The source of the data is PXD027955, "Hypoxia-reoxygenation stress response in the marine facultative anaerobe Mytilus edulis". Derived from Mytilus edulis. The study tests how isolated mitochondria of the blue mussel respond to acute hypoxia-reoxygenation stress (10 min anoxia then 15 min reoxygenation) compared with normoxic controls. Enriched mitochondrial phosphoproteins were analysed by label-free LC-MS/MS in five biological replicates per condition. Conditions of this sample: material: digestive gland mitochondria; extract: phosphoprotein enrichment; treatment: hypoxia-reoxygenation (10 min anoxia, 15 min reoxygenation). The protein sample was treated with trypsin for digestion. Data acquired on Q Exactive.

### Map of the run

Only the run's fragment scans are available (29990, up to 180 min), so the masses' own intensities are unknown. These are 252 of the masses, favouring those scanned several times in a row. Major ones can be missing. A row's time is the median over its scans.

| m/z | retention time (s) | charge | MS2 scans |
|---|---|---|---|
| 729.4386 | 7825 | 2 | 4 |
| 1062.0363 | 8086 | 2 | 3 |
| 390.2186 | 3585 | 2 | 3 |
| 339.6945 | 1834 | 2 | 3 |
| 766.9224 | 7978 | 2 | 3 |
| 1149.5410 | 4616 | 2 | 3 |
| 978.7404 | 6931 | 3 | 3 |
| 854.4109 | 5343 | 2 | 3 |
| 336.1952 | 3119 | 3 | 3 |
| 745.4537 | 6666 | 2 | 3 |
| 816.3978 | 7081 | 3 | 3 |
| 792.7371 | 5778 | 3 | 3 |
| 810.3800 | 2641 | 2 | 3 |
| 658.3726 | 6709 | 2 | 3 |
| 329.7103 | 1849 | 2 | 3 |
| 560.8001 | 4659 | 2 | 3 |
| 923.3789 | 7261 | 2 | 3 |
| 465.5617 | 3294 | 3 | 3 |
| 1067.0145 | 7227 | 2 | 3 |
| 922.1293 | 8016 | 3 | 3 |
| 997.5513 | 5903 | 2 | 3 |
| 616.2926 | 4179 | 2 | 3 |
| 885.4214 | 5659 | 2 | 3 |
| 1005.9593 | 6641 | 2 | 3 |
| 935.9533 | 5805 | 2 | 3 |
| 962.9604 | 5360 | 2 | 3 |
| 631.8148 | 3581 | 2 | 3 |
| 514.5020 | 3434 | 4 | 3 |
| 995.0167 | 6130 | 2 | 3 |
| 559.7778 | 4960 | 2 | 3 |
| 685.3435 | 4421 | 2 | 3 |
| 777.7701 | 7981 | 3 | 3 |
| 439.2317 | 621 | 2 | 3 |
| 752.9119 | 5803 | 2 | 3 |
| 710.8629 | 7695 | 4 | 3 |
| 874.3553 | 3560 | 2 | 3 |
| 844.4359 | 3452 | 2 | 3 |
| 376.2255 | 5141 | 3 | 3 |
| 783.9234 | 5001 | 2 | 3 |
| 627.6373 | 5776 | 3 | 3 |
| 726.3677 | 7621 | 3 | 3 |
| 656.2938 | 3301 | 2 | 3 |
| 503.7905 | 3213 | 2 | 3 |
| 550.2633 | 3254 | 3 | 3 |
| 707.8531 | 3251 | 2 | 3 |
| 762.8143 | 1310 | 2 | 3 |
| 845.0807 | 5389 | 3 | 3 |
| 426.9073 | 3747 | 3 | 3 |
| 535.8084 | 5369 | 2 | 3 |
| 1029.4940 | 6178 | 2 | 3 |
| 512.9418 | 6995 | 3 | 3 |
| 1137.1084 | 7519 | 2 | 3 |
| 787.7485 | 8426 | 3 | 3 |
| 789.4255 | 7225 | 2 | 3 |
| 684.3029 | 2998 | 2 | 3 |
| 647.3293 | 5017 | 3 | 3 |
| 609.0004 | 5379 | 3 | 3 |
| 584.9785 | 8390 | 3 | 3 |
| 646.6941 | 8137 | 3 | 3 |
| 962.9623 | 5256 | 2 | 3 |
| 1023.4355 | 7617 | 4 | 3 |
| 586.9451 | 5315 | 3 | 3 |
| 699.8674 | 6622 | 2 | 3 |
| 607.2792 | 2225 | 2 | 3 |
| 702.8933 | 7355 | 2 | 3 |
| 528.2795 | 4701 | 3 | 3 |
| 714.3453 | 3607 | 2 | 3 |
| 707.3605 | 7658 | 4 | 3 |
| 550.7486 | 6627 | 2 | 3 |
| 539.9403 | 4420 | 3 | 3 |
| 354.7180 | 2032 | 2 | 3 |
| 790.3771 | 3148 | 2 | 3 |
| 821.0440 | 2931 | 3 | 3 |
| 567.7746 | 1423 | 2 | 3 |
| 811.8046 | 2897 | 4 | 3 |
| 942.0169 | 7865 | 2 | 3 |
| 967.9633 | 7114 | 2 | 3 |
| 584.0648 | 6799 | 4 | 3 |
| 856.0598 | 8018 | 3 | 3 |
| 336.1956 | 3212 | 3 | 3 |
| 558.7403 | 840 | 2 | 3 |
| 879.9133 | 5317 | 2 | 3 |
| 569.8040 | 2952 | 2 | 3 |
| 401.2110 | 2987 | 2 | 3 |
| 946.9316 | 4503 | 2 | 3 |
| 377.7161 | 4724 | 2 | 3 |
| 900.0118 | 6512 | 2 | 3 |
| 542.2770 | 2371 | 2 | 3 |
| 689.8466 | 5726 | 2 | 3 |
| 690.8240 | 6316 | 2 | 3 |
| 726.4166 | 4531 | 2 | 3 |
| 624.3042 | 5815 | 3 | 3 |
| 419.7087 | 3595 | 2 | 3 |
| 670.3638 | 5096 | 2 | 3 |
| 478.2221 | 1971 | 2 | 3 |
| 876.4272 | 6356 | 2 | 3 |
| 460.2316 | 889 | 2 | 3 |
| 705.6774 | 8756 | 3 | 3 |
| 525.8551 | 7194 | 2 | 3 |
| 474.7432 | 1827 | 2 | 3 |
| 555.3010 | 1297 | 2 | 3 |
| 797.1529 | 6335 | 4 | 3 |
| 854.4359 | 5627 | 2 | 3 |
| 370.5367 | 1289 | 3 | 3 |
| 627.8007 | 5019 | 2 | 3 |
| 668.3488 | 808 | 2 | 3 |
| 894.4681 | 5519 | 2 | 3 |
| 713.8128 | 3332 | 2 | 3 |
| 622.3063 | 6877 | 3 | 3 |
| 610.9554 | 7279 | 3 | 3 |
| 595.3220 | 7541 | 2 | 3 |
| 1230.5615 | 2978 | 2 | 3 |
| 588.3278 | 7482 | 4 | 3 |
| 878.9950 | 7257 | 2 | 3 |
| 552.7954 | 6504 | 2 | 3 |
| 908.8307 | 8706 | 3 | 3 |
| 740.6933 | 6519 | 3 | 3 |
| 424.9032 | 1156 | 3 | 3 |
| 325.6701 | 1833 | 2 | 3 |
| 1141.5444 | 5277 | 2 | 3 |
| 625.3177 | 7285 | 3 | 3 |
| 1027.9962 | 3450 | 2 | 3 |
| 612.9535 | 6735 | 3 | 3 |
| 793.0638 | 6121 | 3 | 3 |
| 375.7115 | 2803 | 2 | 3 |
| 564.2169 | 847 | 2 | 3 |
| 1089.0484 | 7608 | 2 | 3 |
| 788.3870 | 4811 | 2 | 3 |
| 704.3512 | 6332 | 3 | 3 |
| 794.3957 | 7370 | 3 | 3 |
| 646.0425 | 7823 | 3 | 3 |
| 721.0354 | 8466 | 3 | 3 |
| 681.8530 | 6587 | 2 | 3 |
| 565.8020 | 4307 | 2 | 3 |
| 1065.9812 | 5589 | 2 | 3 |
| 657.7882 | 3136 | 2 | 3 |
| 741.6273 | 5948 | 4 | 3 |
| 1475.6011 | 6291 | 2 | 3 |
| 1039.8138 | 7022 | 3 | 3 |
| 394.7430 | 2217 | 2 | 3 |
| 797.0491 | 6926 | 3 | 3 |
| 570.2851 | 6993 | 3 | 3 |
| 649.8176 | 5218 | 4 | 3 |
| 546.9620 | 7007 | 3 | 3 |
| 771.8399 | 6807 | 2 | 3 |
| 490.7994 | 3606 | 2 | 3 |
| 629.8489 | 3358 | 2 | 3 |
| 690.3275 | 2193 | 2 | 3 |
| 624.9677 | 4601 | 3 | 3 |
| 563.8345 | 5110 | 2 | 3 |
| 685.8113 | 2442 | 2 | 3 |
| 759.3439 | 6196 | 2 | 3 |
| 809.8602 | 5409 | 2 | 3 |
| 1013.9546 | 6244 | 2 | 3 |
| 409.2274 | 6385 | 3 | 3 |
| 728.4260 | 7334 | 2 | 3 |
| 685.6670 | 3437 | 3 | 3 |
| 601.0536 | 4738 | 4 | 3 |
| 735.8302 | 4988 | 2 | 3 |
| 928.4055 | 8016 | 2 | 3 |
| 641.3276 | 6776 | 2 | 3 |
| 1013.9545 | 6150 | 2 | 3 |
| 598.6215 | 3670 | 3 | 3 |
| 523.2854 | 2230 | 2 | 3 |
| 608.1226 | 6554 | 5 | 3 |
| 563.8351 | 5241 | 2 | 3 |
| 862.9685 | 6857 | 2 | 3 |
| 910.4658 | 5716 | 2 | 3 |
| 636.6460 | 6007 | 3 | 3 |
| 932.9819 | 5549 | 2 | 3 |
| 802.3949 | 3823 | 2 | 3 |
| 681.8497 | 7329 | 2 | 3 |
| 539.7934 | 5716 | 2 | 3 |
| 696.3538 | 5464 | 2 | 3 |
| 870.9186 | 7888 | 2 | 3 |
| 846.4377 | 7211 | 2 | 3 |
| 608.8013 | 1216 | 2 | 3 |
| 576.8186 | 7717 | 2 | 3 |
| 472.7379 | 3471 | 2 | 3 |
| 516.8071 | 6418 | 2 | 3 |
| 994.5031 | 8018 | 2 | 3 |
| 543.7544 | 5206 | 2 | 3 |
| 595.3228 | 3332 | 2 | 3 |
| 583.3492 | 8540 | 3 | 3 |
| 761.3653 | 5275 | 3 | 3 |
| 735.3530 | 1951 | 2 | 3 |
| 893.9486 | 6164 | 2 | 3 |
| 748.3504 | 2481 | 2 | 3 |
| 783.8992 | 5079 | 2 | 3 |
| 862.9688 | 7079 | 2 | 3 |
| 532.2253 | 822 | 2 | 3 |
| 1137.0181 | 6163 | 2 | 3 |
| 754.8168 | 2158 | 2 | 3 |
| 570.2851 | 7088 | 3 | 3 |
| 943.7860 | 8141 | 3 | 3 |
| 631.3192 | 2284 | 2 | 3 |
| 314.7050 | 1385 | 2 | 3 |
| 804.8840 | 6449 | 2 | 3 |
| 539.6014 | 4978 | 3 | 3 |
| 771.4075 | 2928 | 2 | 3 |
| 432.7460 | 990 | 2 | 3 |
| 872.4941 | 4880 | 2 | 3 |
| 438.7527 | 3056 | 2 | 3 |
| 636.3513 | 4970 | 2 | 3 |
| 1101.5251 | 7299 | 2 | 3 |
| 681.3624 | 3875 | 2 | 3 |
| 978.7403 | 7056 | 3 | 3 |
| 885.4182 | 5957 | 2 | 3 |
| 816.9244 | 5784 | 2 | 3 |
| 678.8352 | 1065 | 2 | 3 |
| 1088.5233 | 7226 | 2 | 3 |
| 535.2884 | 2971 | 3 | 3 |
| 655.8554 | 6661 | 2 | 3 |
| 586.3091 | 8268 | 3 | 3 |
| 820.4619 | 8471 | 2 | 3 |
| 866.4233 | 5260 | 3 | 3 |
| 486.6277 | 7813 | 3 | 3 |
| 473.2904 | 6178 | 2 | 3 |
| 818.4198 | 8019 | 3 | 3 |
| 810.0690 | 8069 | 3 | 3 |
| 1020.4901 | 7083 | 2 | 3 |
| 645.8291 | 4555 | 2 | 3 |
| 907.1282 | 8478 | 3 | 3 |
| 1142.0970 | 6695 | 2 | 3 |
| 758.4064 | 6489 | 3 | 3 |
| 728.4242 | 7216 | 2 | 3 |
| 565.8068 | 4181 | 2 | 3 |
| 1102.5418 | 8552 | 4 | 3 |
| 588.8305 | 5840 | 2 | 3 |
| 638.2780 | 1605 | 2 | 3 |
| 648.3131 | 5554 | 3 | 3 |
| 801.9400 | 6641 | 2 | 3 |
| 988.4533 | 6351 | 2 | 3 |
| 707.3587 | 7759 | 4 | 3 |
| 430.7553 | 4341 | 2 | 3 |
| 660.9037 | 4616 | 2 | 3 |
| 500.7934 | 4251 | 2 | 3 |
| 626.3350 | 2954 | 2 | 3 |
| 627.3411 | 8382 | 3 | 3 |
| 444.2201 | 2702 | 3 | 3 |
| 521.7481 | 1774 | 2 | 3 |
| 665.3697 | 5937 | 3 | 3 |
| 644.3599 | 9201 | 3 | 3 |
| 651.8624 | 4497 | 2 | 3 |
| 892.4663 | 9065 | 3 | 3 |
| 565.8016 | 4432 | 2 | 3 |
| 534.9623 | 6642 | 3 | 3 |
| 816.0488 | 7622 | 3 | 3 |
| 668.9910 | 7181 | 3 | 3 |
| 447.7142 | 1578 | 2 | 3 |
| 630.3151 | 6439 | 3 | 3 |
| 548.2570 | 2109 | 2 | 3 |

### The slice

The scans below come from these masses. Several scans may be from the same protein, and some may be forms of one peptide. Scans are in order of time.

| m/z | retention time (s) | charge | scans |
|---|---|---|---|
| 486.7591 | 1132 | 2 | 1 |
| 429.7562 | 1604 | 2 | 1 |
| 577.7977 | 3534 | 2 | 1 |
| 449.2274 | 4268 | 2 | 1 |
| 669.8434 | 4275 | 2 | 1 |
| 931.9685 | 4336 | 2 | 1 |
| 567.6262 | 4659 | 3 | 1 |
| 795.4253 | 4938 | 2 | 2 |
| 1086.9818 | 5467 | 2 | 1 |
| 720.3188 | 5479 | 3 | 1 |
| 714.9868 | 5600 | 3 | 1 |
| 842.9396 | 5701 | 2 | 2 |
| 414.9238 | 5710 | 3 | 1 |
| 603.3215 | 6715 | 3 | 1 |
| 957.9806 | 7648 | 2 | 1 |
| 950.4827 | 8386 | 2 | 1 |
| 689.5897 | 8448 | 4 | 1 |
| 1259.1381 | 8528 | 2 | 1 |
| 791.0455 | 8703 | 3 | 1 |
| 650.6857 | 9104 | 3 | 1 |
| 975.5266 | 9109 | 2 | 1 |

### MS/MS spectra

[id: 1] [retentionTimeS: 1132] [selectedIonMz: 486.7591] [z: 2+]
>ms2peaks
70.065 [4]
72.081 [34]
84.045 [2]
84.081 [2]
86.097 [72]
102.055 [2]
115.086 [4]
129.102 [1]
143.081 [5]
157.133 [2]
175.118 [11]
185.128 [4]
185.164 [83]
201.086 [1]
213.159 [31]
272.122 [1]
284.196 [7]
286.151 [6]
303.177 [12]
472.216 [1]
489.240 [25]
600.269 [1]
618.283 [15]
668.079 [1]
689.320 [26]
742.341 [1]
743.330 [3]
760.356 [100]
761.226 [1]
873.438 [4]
Matches:
* VIAAEGEQR (prob. 50%)
* VLAAEGEQR (prob. 50%)
Fragments explained for the first candidate:
72.081 → imm. V
84.045 → imm. E-H2O
86.097 → imm. L/I
102.055 → imm. E
115.086 → internal-AA-CO
143.081 → internal-AA
157.133 → internal-IA-CO
175.118 → y1
185.128 → internal-IA
185.164 → a2
201.086 → internal-AE
213.159 → b2
272.122 → internal-AAE
284.196 → b3
286.151 → y2-NH3
303.177 → y2
472.216 → y4-NH3
489.240 → y4
600.269 → y5-H2O
618.283 → y5
689.320 → y6
742.341 → y7-H2O
743.330 → y7-NH3
760.356 → y7
873.438 → y8

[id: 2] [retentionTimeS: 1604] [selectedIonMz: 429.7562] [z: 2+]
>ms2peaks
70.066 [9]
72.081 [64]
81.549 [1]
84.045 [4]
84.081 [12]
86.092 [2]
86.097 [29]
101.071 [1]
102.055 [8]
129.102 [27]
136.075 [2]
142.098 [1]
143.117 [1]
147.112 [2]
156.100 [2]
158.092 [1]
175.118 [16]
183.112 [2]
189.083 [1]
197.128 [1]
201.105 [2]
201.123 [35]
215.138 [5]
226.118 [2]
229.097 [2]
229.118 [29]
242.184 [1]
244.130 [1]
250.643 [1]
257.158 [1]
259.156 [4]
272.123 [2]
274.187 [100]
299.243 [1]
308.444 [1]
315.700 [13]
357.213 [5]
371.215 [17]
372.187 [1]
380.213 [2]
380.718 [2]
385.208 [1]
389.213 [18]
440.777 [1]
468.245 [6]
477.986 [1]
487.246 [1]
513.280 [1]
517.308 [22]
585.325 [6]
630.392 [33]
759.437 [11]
Matches:
* VEIKDVR (prob. 99%)
Peaks accounted for:
72.081 → imm. V
84.045 → imm. E-H2O
84.081 → imm. K-NH3
86.097 → imm. L/I
102.055 → imm. E
158.092 → y1-NH3
175.118 → y1
201.123 → a2
229.118 → b2
242.184 → internal-IK
244.130 → internal-KD
250.643 → y4-NH3++
257.158 → y2-NH3
259.156 → y4++
274.187 → y2
315.700 → y5++
357.213 → internal-IKD
371.215 → y6-H2O++
372.187 → y3-NH3
389.213 → y3
517.308 → y4
585.325 → b5
630.392 → y5
759.437 → y6

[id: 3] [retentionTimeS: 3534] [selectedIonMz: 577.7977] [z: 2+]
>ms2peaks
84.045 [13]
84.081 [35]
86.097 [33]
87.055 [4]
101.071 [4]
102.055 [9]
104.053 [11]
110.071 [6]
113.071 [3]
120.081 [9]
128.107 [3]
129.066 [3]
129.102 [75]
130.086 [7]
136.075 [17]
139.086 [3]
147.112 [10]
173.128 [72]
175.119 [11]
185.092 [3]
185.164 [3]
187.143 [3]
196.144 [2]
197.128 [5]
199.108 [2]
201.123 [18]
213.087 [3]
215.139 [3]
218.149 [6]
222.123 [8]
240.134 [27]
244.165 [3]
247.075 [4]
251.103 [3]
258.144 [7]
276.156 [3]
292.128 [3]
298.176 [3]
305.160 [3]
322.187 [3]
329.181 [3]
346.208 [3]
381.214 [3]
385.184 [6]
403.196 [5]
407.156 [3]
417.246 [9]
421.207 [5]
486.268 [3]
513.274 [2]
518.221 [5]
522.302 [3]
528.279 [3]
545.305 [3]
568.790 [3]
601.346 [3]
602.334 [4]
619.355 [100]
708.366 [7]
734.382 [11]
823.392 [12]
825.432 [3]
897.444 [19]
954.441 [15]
Matches:
* EKYDPSLFR (prob. 99%)
Peaks accounted for:
84.045 → imm. E-H2O
84.081 → imm. K-NH3
86.097 → imm. L/I
102.055 → a1
120.081 → imm. F
136.075 → imm. Y
175.119 → y1
185.092 → internal-PS
213.087 → internal-DP
240.134 → b2-H2O
258.144 → b2
298.176 → internal-PSL
305.160 → y2-NH3
322.187 → y2
403.196 → b3-H2O
421.207 → b3
513.274 → y8++
518.221 → b4-H2O
522.302 → y4
568.790 → precursor-H2O++
601.346 → y5-H2O
602.334 → y5-NH3
619.355 → y5
734.382 → y6
897.444 → y7
Further peaks fit a co-eluting peptide: SLMDYQAQAK (2+, m/z 577.78): y1 147.112, b2 201.123, y2 218.149, y3 346.208, y4 417.246, y5 545.305, y6 708.366, y7 823.392

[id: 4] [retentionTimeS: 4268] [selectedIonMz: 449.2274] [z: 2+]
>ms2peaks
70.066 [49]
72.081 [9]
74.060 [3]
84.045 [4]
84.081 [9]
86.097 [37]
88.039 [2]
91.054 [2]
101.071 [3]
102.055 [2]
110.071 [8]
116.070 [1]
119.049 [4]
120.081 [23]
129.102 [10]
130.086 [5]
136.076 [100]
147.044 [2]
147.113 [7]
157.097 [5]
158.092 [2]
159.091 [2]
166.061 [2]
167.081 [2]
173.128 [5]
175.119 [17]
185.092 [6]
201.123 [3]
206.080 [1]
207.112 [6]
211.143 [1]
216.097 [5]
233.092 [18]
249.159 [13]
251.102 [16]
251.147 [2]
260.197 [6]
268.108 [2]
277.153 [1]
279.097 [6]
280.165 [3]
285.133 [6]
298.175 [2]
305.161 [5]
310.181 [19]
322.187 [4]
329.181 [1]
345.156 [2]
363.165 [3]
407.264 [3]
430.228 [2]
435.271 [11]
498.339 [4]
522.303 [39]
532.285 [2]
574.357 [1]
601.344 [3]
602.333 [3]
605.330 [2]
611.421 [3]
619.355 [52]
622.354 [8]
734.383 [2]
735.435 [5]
Compared with scan 3, the neutral mass is about 257.14 Da lighter. Shared peaks include that scan's y1, y2, y4, y5 and y6.
Matches:
* YDPSLFR (prob. 99%)
Peaks accounted for:
70.066 → imm. P
86.097 → imm. L/I
88.039 → imm. D
120.081 → imm. F
136.076 → imm. Y
157.097 → internal-PS-CO
158.092 → y1-NH3
167.081 → internal-PS-H2O
173.128 → internal-SL-CO
175.119 → y1
185.092 → internal-PS
201.123 → internal-SL
251.102 → a2
279.097 → b2
280.165 → internal-PSL-H2O
298.175 → internal-PSL
305.161 → y2-NH3
310.181 → y5++
322.187 → y2
435.271 → y3
522.303 → y4
601.344 → y5-H2O
602.333 → y5-NH3
619.355 → y5
734.383 → y6

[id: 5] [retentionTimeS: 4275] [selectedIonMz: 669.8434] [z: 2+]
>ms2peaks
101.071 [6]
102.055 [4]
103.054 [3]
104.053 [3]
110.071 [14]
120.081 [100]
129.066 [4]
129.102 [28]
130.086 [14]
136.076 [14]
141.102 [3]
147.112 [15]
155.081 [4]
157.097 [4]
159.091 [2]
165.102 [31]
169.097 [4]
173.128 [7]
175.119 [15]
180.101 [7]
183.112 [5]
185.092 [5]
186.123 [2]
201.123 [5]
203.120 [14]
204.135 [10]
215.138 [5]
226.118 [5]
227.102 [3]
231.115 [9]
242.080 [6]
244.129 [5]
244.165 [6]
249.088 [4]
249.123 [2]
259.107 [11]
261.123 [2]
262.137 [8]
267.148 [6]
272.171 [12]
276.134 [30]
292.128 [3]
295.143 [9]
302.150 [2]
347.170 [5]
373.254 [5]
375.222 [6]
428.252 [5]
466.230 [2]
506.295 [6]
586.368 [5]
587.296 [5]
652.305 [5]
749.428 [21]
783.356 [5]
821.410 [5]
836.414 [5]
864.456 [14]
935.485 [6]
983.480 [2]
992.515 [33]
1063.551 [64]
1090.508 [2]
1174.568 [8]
Matches:
* FQAGADYNVVVR (prob. 99%)
Peaks accounted for:
101.071 → imm. Q
120.081 → imm. F
129.066 → internal-AG
136.076 → imm. Y
175.119 → y1
259.107 → b2-NH3
276.134 → b2
347.170 → b3
373.254 → y3
375.222 → y6++
586.368 → y5
749.428 → y6
864.456 → y7
935.485 → y8
992.515 → y9
1063.551 → y10

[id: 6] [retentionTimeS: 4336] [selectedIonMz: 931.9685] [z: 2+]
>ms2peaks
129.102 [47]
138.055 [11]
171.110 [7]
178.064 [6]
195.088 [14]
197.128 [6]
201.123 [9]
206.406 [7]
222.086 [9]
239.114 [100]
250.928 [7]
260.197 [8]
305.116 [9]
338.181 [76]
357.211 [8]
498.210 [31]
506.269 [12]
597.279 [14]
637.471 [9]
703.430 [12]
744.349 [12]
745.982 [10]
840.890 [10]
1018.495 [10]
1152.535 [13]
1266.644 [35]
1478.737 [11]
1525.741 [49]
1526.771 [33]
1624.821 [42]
Matches:
* THVC(cam)VFGTEESIDKLK (prob. 90%)
Peaks accounted for:
129.102 → y1-H2O
201.123 → internal-SI
239.114 → b2
260.197 → y2
338.181 → b3
357.211 → internal-IDK
498.210 → b4
597.279 → b5
703.430 → y6
744.349 → b6
1266.644 → y11
1525.741 → y13
1624.821 → y14

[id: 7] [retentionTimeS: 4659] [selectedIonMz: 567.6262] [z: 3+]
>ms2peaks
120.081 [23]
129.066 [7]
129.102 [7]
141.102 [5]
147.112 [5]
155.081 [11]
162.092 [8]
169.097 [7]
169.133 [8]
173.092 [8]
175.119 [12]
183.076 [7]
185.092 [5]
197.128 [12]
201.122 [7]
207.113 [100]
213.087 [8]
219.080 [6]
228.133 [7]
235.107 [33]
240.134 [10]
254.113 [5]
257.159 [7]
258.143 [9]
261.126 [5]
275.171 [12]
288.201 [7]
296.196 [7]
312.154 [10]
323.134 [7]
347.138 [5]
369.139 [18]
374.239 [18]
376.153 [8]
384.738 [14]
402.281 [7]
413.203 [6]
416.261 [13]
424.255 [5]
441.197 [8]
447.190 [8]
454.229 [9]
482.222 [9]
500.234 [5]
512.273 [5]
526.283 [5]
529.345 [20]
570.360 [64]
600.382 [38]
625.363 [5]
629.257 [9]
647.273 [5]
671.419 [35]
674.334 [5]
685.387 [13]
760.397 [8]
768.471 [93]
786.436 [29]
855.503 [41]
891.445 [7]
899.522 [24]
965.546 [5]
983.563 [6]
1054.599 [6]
Matches:
* EAADIM(ox)AQSPAAIQLR (prob. 99%)
Peaks accounted for:
173.092 → a2
175.119 → y1
183.076 → b2-H2O
240.134 → internal-PAA
254.113 → b3-H2O
288.201 → y2
347.138 → internal-M(ox)AQ
369.139 → b4-H2O
376.153 → internal-DIM(ox)
384.738 → y7++
416.261 → y3
447.190 → internal-ADIM(ox)
482.222 → b5-H2O
500.234 → b5
529.345 → y4
600.382 → y5
629.257 → b6-H2O
647.273 → b6
671.419 → y6
768.471 → y7
855.503 → y8
965.546 → y9-H2O
983.563 → y9
1054.599 → y10

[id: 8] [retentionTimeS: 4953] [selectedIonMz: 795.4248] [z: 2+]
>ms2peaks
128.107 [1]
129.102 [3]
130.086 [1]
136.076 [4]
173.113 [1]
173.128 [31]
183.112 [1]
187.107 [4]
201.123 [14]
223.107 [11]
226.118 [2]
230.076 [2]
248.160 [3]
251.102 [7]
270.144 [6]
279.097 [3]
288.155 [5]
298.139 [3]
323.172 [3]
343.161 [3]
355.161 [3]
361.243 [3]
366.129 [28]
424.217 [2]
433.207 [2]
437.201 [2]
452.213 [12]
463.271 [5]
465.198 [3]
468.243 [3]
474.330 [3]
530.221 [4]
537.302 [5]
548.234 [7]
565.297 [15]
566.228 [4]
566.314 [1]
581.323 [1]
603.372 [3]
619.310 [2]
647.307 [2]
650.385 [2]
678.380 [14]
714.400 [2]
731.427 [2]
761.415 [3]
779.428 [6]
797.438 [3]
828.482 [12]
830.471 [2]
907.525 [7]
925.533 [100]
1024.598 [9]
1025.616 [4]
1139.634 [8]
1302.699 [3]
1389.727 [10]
Matches:
* TVSYDVPPQEILTK (prob. 99%)
Peaks accounted for:
129.102 → y1-H2O
130.086 → y1-NH3
136.076 → imm. Y
173.128 → a2
183.112 → b2-H2O
187.107 → internal-VS
201.123 → b2
223.107 → internal-SY-CO
226.118 → internal-PQ
248.160 → y2
251.102 → internal-SY
270.144 → b3-H2O
279.097 → internal-YD
288.155 → b3
323.172 → internal-PPQ
355.161 → internal-PQE
361.243 → y3
366.129 → internal-SYD
433.207 → b4-H2O
452.213 → internal-PPQE
463.271 → y8++
465.198 → internal-VSYD
468.243 → internal-PQEI
474.330 → y4
548.234 → b5-H2O
565.297 → internal-PPQEI
603.372 → y5
647.307 → b6-H2O
678.380 → internal-PPQEIL
714.400 → y6-NH3
731.427 → y6
828.482 → y7
907.525 → y8-H2O
925.533 → y8
1024.598 → y9
1139.634 → y10
1302.699 → y11
1389.727 → y12

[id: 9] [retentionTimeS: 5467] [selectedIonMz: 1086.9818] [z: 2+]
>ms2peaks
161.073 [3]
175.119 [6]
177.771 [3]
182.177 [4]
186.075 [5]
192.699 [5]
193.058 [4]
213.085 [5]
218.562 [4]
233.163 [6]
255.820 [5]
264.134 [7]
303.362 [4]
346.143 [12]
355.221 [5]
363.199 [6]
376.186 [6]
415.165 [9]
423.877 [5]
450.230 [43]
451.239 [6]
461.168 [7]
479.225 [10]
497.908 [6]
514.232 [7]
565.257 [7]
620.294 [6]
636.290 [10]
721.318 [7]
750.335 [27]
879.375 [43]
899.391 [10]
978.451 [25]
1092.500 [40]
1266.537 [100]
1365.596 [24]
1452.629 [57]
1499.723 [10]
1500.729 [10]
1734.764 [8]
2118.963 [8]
Matches:
* IFDPTM(ox)SVC(pam)NVENADSSTR (prob. 90%)
Peaks accounted for:
175.119 → y1
213.085 → internal-DP
233.163 → a2
346.143 → internal-PTM(ox)
363.199 → y3
376.186 → b3
450.230 → y4
461.168 → internal-DPTM(ox)
565.257 → y5
636.290 → y6
721.318 → b6
750.335 → y7
879.375 → y8
899.391 → y16++
978.451 → y9
1092.500 → y10
1266.537 → y11
1365.596 → y12
1452.629 → y13

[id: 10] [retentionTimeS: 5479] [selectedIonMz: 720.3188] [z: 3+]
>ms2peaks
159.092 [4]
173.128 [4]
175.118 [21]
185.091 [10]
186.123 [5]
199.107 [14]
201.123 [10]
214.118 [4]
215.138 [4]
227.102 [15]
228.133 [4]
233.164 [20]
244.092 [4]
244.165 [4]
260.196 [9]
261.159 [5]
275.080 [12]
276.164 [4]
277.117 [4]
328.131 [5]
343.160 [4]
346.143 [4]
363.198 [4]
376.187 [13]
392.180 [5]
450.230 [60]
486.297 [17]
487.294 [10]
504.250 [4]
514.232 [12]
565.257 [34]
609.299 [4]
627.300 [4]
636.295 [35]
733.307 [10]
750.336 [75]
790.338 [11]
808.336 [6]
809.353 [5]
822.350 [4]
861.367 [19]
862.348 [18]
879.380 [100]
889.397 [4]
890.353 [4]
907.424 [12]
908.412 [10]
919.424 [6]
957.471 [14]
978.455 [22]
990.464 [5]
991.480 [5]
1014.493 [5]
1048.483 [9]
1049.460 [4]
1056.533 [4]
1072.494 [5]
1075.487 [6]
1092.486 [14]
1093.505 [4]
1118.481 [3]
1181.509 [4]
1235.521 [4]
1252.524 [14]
Compared with scan 9, this peptide measures about 14.01 Da lighter. Shared peaks include scan 9's y3, y4, y5, y6, y7, y8, y9 and y10. Moved by the same mass: that scan's y11 to 1252.524.
Matches:
* IFDPTM(ox)SVC(cam)NVENADSSTR (prob. 99%)
Peaks accounted for:
175.118 → y1
186.123 → internal-NV-CO
199.107 → internal-PT
214.118 → internal-NV
233.164 → a2
244.092 → internal-EN
261.159 → b2
275.080 → internal-C(cam)N
276.164 → y2
328.131 → internal-PTM(ox)-H2O
343.160 → internal-NVE
346.143 → internal-PTM(ox)
363.198 → y3
376.187 → b3
450.230 → y4
565.257 → y5
636.295 → y6
733.307 → y7-NH3
750.336 → y7
790.338 → b7-H2O
861.367 → y8-H2O
862.348 → y8-NH3
879.380 → y8
907.424 → b8
978.455 → y9
1092.486 → y10
1181.509 → b10
1252.524 → y11

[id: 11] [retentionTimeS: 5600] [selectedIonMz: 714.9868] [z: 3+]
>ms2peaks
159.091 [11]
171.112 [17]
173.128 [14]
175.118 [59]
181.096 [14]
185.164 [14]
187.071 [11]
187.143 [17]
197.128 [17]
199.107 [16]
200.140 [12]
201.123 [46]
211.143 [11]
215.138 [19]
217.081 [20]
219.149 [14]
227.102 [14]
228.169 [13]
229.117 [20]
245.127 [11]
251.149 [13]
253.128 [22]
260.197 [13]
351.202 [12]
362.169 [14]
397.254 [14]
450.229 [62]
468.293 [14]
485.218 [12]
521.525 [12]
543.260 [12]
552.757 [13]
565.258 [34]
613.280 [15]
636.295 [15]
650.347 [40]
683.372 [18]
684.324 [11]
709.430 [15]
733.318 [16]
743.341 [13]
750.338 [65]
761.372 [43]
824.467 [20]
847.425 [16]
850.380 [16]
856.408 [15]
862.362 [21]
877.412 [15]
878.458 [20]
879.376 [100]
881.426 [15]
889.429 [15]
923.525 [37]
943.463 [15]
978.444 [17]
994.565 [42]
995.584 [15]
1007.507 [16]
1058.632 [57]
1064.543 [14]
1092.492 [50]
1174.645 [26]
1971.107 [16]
Relative to scan 10, this peptide measures about 16.00 Da lighter. The peaks in common include that scan's y1, y4, y5, y6, y7, y8, y9 and y10.
Matches:
* IFDPTMSVC(cam)NVENADSSTR (prob. 90%)
Peaks accounted for:
175.118 → y1
450.229 → y4
565.258 → y5
636.295 → y6
733.318 → y7-NH3
750.338 → y7
862.362 → y8-NH3
879.376 → y8
978.444 → y9
1092.492 → y10

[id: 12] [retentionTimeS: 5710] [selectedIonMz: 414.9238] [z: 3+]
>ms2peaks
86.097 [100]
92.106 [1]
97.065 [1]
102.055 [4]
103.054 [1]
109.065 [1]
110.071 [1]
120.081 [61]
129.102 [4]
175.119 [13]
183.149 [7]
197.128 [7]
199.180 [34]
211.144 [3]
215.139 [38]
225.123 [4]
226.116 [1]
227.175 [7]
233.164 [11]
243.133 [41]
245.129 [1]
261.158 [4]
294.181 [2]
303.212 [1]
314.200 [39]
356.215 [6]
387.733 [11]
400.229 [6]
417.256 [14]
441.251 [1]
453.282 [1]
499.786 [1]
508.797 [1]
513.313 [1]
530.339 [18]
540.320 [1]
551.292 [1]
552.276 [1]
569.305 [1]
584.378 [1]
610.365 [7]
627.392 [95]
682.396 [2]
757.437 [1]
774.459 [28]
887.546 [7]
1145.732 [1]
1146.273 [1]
Matches:
* LLELFPLNKR (prob. 99%)
Peaks accounted for:
86.097 → imm. L/I
102.055 → imm. E
120.081 → imm. F
175.119 → y1
183.149 → internal-PL-CO
199.180 → a2
211.144 → internal-PL
215.139 → internal-LE-CO
225.123 → internal-LE-H2O
227.175 → b2
233.164 → internal-LF-CO
243.133 → internal-LE
245.129 → internal-FP
261.158 → internal-LF
303.212 → y2
314.200 → y5++
356.215 → b3
387.733 → y6++
400.229 → y3-NH3
417.256 → y3
453.282 → internal-PLNK
499.786 → y8-H2O++
508.797 → y8++
513.313 → y4-NH3
530.339 → y4
610.365 → y5-NH3
627.392 → y5
757.437 → y6-NH3
774.459 → y6
887.546 → y7

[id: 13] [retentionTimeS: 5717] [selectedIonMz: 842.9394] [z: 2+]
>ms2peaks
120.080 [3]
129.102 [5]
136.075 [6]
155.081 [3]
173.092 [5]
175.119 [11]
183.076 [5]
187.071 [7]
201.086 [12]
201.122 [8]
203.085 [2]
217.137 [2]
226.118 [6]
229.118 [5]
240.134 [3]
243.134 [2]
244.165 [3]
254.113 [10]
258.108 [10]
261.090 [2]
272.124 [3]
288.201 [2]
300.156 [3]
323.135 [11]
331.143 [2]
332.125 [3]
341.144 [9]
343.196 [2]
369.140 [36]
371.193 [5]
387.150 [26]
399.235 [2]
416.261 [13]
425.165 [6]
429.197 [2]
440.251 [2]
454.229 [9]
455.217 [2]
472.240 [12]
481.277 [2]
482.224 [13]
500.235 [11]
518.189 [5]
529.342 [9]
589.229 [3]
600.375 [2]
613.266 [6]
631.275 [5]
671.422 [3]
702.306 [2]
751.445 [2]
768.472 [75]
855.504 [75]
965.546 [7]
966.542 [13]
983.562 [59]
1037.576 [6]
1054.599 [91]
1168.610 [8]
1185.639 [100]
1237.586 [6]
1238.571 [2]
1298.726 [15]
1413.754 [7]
Against scan 7, the neutral mass is about 15.99 Da lighter. Shared peaks include scan 7's y2, y3, y4, y6, y7, y8, y9 and y10. Shifted by that mass: scan 7's b6 to 631.275.
Matches:
* EAADIMAQSPAAIQLR (prob. 99%)
Peaks accounted for:
173.092 → a2
175.119 → y1
183.076 → b2-H2O
187.071 → internal-AD
201.086 → b2
201.122 → internal-DI-CO
203.085 → internal-MA
229.118 → internal-DI
240.134 → internal-PAA
254.113 → b3-H2O
258.108 → internal-AAD
272.124 → b3
288.201 → y2
300.156 → internal-ADI
331.143 → internal-MAQ
369.140 → b4-H2O
371.193 → internal-AADI
387.150 → b4
399.235 → y3-NH3
416.261 → y3
472.240 → a5
481.277 → internal-PAAIQ
482.224 → b5-H2O
500.235 → b5
529.342 → y4
613.266 → b6-H2O
631.275 → b6
671.422 → y6
702.306 → b7
751.445 → y7-NH3
768.472 → y7
855.504 → y8
965.546 → y9-H2O
966.542 → y9-NH3
983.562 → y9
1037.576 → y10-NH3
1054.599 → y10
1168.610 → y11-NH3
1185.639 → y11
1298.726 → y12
1413.754 → y13

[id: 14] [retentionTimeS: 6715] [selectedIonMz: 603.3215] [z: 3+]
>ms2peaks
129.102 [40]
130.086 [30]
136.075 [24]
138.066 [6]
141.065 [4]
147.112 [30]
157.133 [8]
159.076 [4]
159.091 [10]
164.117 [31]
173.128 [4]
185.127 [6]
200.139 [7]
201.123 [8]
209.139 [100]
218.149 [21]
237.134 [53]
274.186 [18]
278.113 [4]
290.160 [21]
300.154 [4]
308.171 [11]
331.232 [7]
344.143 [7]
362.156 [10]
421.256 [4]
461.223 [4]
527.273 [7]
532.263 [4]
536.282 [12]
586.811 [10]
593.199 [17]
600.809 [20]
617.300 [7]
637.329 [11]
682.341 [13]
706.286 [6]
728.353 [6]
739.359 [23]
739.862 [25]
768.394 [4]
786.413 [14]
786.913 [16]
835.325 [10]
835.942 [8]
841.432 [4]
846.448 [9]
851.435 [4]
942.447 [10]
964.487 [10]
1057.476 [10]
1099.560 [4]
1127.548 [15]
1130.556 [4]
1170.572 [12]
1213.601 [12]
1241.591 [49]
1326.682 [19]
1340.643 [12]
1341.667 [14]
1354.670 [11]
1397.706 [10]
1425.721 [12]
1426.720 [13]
Matches:
* HVALDVDRFFYNLAK (prob. 99%)
Peaks accounted for:
129.102 → y1-H2O
130.086 → y1-NH3
136.075 → imm. Y
147.112 → y1
157.133 → internal-AL-CO
185.127 → internal-AL
200.139 → y2-H2O
201.123 → y2-NH3
209.139 → a2
218.149 → y2
237.134 → b2
278.113 → internal-YN
290.160 → b3-H2O
300.154 → internal-ALD
308.171 → b3
331.232 → y3
421.256 → b4
527.273 → b9++
536.282 → b5
600.809 → b10++
682.341 → b11++
739.359 → b12++
739.862 → b12++ isotope
786.413 → y13++
786.913 → y13++ isotope
835.942 → y14++

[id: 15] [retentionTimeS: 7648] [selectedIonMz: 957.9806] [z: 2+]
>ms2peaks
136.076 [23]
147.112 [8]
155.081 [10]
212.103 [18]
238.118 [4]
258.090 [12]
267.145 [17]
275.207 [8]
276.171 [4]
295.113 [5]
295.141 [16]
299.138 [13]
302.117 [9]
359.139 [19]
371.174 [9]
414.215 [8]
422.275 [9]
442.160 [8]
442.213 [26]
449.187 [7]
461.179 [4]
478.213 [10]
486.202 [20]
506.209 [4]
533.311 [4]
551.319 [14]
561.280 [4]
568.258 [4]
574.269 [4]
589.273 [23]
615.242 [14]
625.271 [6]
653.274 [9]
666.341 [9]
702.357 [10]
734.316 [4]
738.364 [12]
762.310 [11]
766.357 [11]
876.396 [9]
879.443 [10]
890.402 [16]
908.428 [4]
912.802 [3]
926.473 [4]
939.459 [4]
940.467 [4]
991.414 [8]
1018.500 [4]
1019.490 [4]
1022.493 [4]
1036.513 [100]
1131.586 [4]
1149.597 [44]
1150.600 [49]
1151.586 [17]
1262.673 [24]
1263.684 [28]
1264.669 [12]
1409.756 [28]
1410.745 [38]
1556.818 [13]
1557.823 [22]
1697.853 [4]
Matches:
* GPGM(ox)FFILPC(cam)LDEFKK (prob. 99%)
Peaks accounted for:
147.112 → y1
155.081 → b2
212.103 → b3
258.090 → internal-PC(cam)
275.207 → y2
276.171 → internal-FK
295.113 → internal-M(ox)F
295.141 → b4-CH4SO
302.117 → internal-PGM(ox)
359.139 → b4
371.174 → internal-LPC(cam)
422.275 → y3
449.187 → internal-PGM(ox)F
478.213 → a5
486.202 → internal-PC(cam)LD
506.209 → b5
533.311 → y4-H2O
551.319 → y4
589.273 → b6-CH4SO
615.242 → internal-PC(cam)LDE
653.274 → b6
666.341 → y5
702.357 → b7-CH4SO
738.364 → a7
762.310 → internal-PC(cam)LDEF
766.357 → b7
879.443 → b8
939.459 → y7
1018.500 → y8-H2O
1019.490 → y8-NH3
1036.513 → y8
1131.586 → y9-H2O
1149.597 → y9
1150.600 → y9 isotope
1262.673 → y10
1263.684 → y10 isotope
1409.756 → y11
1556.818 → y12
1557.823 → y12 isotope

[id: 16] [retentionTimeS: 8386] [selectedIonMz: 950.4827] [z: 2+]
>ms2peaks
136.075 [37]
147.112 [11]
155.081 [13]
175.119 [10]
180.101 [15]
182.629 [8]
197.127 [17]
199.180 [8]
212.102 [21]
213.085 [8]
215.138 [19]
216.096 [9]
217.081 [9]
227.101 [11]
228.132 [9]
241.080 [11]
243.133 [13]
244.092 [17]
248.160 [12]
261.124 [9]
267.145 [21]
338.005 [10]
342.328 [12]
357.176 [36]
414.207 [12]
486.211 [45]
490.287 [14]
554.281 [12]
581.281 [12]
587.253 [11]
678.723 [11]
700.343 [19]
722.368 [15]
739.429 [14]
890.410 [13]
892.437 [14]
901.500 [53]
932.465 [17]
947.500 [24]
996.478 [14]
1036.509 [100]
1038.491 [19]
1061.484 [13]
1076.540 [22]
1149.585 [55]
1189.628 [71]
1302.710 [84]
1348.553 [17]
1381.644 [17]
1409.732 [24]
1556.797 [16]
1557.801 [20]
Matches:
* GPGMFFILPC(cam)LDEFKK via the M+1 peak (prob. 90%)
Peaks accounted for:
147.112 → y1
155.081 → b2
212.102 → b3
1036.509 → y8
1149.585 → y9
1409.732 → y11
1556.797 → y12
1557.801 → y12 isotope

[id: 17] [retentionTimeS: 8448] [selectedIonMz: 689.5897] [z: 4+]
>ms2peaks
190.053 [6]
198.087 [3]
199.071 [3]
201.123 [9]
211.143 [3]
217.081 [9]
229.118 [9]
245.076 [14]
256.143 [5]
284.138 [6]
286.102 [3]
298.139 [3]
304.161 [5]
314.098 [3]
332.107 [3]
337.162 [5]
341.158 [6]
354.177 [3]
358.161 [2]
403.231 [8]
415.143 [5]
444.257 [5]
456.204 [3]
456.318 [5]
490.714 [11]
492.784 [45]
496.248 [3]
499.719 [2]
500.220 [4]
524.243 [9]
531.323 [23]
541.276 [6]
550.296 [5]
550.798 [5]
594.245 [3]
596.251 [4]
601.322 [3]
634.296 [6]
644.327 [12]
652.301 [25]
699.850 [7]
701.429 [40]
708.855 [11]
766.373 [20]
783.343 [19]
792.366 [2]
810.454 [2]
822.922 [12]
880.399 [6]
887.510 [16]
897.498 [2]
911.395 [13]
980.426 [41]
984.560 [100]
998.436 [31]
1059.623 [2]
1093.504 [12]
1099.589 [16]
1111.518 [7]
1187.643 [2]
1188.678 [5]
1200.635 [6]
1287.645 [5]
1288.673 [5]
Matches:
* DSIAHQMQSILDESTDPWGIKVER (prob. 99%)
Peaks accounted for:
199.071 → internal-ES-H2O
201.123 → internal-SI
217.081 → internal-ES
229.118 → internal-LD
245.076 → internal-DE
256.143 → internal-PW-CO
284.138 → internal-PW
298.139 → b3-H2O
304.161 → y2
314.098 → internal-DES-H2O
332.107 → internal-DES
337.162 → internal-AHQ
341.158 → internal-PWG
358.161 → internal-LDE
403.231 → y3
444.257 → y7++
456.204 → b8++
490.714 → b9-H2O++
492.784 → y8++
496.248 → a5
499.719 → b9++
524.243 → b5
531.323 → y4
550.296 → y9++
550.798 → y9++ isotope
634.296 → b6-H2O
644.327 → y11++
652.301 → b6
699.850 → y12-H2O++
701.429 → y6
708.855 → y12++
766.373 → y13++
783.343 → b7
822.922 → y14++
887.510 → y7
911.395 → b8
980.426 → b9-H2O
984.560 → y8
998.436 → b9
1093.504 → b10-H2O
1099.589 → y9
1111.518 → b10
1200.635 → y10
1287.645 → y11

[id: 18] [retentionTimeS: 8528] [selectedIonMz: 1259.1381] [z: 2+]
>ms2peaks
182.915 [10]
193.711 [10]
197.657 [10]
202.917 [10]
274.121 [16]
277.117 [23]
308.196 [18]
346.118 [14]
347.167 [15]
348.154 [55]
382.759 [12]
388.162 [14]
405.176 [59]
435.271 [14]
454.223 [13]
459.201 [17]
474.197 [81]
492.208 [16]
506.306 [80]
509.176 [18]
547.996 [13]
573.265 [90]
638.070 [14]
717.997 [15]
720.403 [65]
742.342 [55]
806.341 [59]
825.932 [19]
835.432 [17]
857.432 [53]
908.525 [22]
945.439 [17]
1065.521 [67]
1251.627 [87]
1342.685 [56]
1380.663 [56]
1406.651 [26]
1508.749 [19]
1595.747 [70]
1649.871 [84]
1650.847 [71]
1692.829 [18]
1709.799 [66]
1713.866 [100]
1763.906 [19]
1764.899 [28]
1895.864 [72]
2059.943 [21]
Matches:
* (ac)-AYAGSVVNPPLPYIGGIPGGM(ox)TDGR (prob. 90%)
Peaks accounted for:
277.117 → b2
308.196 → internal-PPL
347.167 → y3
348.154 → b3
405.176 → b4
474.197 → b5-H2O
492.208 → b5
573.265 → b6-H2O
742.342 → y8-CH4SO
806.341 → y8
857.432 → y17++
1713.866 → y17
1763.906 → y18-CH4SO
1764.899 → y18-CH4SO isotope

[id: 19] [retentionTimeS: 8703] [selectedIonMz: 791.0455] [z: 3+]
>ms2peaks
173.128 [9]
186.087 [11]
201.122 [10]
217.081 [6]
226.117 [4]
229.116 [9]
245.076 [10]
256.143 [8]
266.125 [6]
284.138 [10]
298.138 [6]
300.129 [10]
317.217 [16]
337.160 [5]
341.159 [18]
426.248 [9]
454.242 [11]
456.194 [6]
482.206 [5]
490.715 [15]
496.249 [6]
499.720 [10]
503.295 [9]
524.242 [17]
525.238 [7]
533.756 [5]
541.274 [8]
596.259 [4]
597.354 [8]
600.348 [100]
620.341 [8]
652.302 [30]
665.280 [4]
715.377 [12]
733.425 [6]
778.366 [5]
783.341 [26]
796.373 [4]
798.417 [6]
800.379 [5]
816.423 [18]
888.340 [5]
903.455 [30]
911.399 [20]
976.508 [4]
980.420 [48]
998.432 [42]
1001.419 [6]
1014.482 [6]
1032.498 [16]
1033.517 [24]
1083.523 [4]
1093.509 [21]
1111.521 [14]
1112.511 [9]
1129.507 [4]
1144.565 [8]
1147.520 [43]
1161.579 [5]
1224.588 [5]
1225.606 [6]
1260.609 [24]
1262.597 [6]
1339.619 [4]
Compared with scan 17, this peptide measures about 384.22 Da lighter. The peaks in common include that scan's b5, b6, b7, b8, b9, b9++ and b10. Shifted by that mass: that scan's y6 to 317.217 (y3 here), y7 to 503.295 (y4 here), y8 to 600.348 (y5 here), y9 to 715.377 (y6 here), y10 to 816.423 (y7 here).
Matches:
* DSIAHQMQSILDESTDPWGIK (prob. 99%)
Peaks accounted for:
173.128 → internal-SI-CO
201.122 → internal-SI
217.081 → internal-ES
229.116 → internal-LD
245.076 → internal-DE
256.143 → internal-PW-CO
266.125 → internal-HQ
284.138 → internal-PW
298.138 → b3-H2O
317.217 → y3
337.160 → internal-AHQ
341.159 → internal-PWG
454.242 → internal-PWGI
490.715 → b9-H2O++
496.249 → a5
499.720 → b9++
503.295 → y4
524.242 → b5
600.348 → y5
652.302 → b6
715.377 → y6
783.341 → b7
798.417 → y7-H2O
816.423 → y7
903.455 → y8
911.399 → b8
980.420 → b9-H2O
998.432 → b9
1014.482 → y9-H2O
1032.498 → y9
1083.523 → a10
1093.509 → b10-H2O
1111.521 → b10
1129.507 → y10-H2O
1147.520 → y10
1224.588 → b11
1260.609 → y11
1339.619 → b12

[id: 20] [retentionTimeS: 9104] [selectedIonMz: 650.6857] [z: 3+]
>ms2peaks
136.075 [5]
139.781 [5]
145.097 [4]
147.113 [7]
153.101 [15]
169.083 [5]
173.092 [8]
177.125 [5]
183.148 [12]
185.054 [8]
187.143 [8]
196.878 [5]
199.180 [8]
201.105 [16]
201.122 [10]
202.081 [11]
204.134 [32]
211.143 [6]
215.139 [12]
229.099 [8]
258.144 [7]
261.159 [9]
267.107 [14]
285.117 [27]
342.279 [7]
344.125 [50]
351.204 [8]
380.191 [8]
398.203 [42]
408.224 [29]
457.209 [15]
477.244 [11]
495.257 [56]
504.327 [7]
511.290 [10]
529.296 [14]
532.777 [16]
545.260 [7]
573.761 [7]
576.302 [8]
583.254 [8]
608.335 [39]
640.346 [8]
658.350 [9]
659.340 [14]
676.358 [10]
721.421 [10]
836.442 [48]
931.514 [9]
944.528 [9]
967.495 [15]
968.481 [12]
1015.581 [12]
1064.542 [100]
Matches:
* NSTIIFPLPMDLLSGFGK (prob. 99%)
Peaks accounted for:
147.113 → y1
183.148 → internal-PL-CO
185.054 → b2-NH3
187.143 → internal-TI-CO
201.105 → internal-PM-CO
201.122 → internal-LS
202.081 → b2
204.134 → y2
211.143 → internal-PL
215.139 → internal-TI
229.099 → internal-PM
258.144 → internal-LSG
261.159 → internal-IF
285.117 → b3-H2O
344.125 → internal-PMD
351.204 → y3
398.203 → b4-H2O
408.224 → y4
457.209 → internal-LPMD
477.244 → y5-H2O
495.257 → y5
511.290 → b5-H2O
529.296 → b5
532.777 → y10++
608.335 → y6
658.350 → b6-H2O
659.340 → b6-NH3
676.358 → b6
721.421 → y7
836.442 → y8
967.495 → y9
1064.542 → y10

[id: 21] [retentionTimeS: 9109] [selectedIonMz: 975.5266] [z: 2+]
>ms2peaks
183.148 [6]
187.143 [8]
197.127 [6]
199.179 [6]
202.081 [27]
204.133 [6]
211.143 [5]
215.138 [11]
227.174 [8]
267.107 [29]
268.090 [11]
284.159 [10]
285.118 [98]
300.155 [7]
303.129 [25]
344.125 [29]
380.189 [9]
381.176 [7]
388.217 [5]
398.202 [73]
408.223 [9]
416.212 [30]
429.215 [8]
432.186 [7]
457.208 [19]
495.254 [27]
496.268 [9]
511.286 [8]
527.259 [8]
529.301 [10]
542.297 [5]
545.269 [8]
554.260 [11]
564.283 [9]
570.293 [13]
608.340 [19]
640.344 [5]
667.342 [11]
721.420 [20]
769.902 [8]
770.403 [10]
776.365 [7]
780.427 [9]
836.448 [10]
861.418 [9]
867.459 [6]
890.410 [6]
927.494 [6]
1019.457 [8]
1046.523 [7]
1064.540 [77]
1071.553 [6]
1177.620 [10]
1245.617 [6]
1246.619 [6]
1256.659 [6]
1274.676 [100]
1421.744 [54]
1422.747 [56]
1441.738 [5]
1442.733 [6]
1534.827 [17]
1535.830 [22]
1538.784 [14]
The same neutral mass as scan 20, at another charge and at about the same time. The peaks in common include scan 20's b5, y2, y4, y5, y6, y7, y8 and y10.
Matches:
* NSTIIFPLPMDLLSGFGK (prob. 99%)
Peaks accounted for:
183.148 → internal-PL-CO
187.143 → internal-TI-CO
197.127 → internal-TI-H2O
199.179 → internal-II-CO
202.081 → b2
204.133 → y2
211.143 → internal-PL
215.138 → internal-TI
227.174 → internal-II
285.118 → b3-H2O
303.129 → b3
344.125 → internal-PMD
388.217 → a4
398.202 → b4-H2O
408.223 → y4
416.212 → b4
457.208 → internal-LPMD
495.254 → y5
511.286 → b5-H2O
529.301 → b5
554.260 → internal-PLPMD
570.293 → internal-PMDLL
608.340 → y6
667.342 → internal-PLPMDL
721.420 → y7
836.448 → y8
1046.523 → y10-H2O
1064.540 → y10
1177.620 → y11
1256.659 → y12-H2O
1274.676 → y12
1421.744 → y13
1422.747 → y13 isotope
1534.827 → y14
1535.830 → y14 isotope

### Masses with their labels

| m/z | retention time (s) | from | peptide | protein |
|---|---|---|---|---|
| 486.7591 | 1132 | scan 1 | VIAAEGEQR (I or L uncertain) | STOM (A0A8S3T114) |
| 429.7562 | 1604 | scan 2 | VEIKDVR | STOM (A0A8S3T114) |
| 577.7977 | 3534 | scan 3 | EKYDPSLFR | 5MP1/2-like HEAT domain-containing protein (A0A8S3RS40) |
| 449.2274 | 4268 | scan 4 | YDPSLFR | 5MP1/2-like HEAT domain-containing protein (A0A8S3RS40) |
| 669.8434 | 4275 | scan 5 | FQAGADYNVVVR | Galectin (A0A8S3UEL1) |
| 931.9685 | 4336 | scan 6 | THVC(cam)VFGTEESIDKLK | 5MP1/2-like HEAT domain-containing protein (A0A8S3RS40) |
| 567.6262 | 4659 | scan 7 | EAADIM(ox)AQSPAAIQLR | STOM (A0A8S3T114) |
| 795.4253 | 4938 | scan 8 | TVSYDVPPQEILTK | STOM (A0A8S3T114) |
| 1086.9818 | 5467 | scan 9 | IFDPTM(ox)SVC(pam)NVENADSSTR | STOM (A0A8S3T114) |
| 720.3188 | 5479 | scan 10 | IFDPTM(ox)SVC(cam)NVENADSSTR | STOM (A0A8S3T114) |
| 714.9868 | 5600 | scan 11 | IFDPTMSVC(cam)NVENADSSTR | STOM (A0A8S3T114) |
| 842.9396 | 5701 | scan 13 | EAADIMAQSPAAIQLR | STOM (A0A8S3T114) |
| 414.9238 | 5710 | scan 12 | LLELFPLNKR | 5MP1/2-like HEAT domain-containing protein (A0A8S3RS40) |
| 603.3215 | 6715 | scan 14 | HVALDVDRFFYNLAK | Small ribosomal subunit protein bS16m (A0A8S3TDY9) |
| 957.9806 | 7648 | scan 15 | GPGM(ox)FFILPC(cam)LDEFKK | STOM (A0A8S3T114) |
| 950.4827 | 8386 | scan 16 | GPGMFFILPC(cam)LDEFKK via the M+1 peak | STOM (A0A8S3T114) |
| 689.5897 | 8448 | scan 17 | DSIAHQMQSILDESTDPWGIKVER | STOM (A0A8S3T114) |
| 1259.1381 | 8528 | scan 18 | (ac)-AYAGSVVNPPLPYIGGIPGGM(ox)TDGR | Galectin (A0A8S3UEL1) |
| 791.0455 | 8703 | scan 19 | DSIAHQMQSILDESTDPWGIK | STOM (A0A8S3T114) |
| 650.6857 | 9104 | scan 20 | NSTIIFPLPMDLLSGFGK | STOM (A0A8S3T114) |
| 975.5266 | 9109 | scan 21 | NSTIIFPLPMDLLSGFGK | STOM (A0A8S3T114) |

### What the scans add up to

- Scans 1, 2, 7, 8, 9, 10, 11, 13, 15, 16, 17, 19, 20 and 21: 9 peptides of STOM (MEDL_37492, A0A8S3T114). These scans cover residues 77-92, 97-110, 125-143, 167-197, 220-228, 235-250 and 263-280 of its 281 residues.
- Scans 3, 4, 6 and 12: 4 peptides of 5MP1/2-like HEAT domain-containing protein (MEDL_25034, A0A8S3RS40). These scans cover residues 24-32, 97-112 and 219-228 of its 313 residues.
- Scans 5 and 18: 2 peptides of Galectin (MEDL_52989, A0A8S3UEL1). These scans cover residues 2-26 and 271-282 of its 357 residues.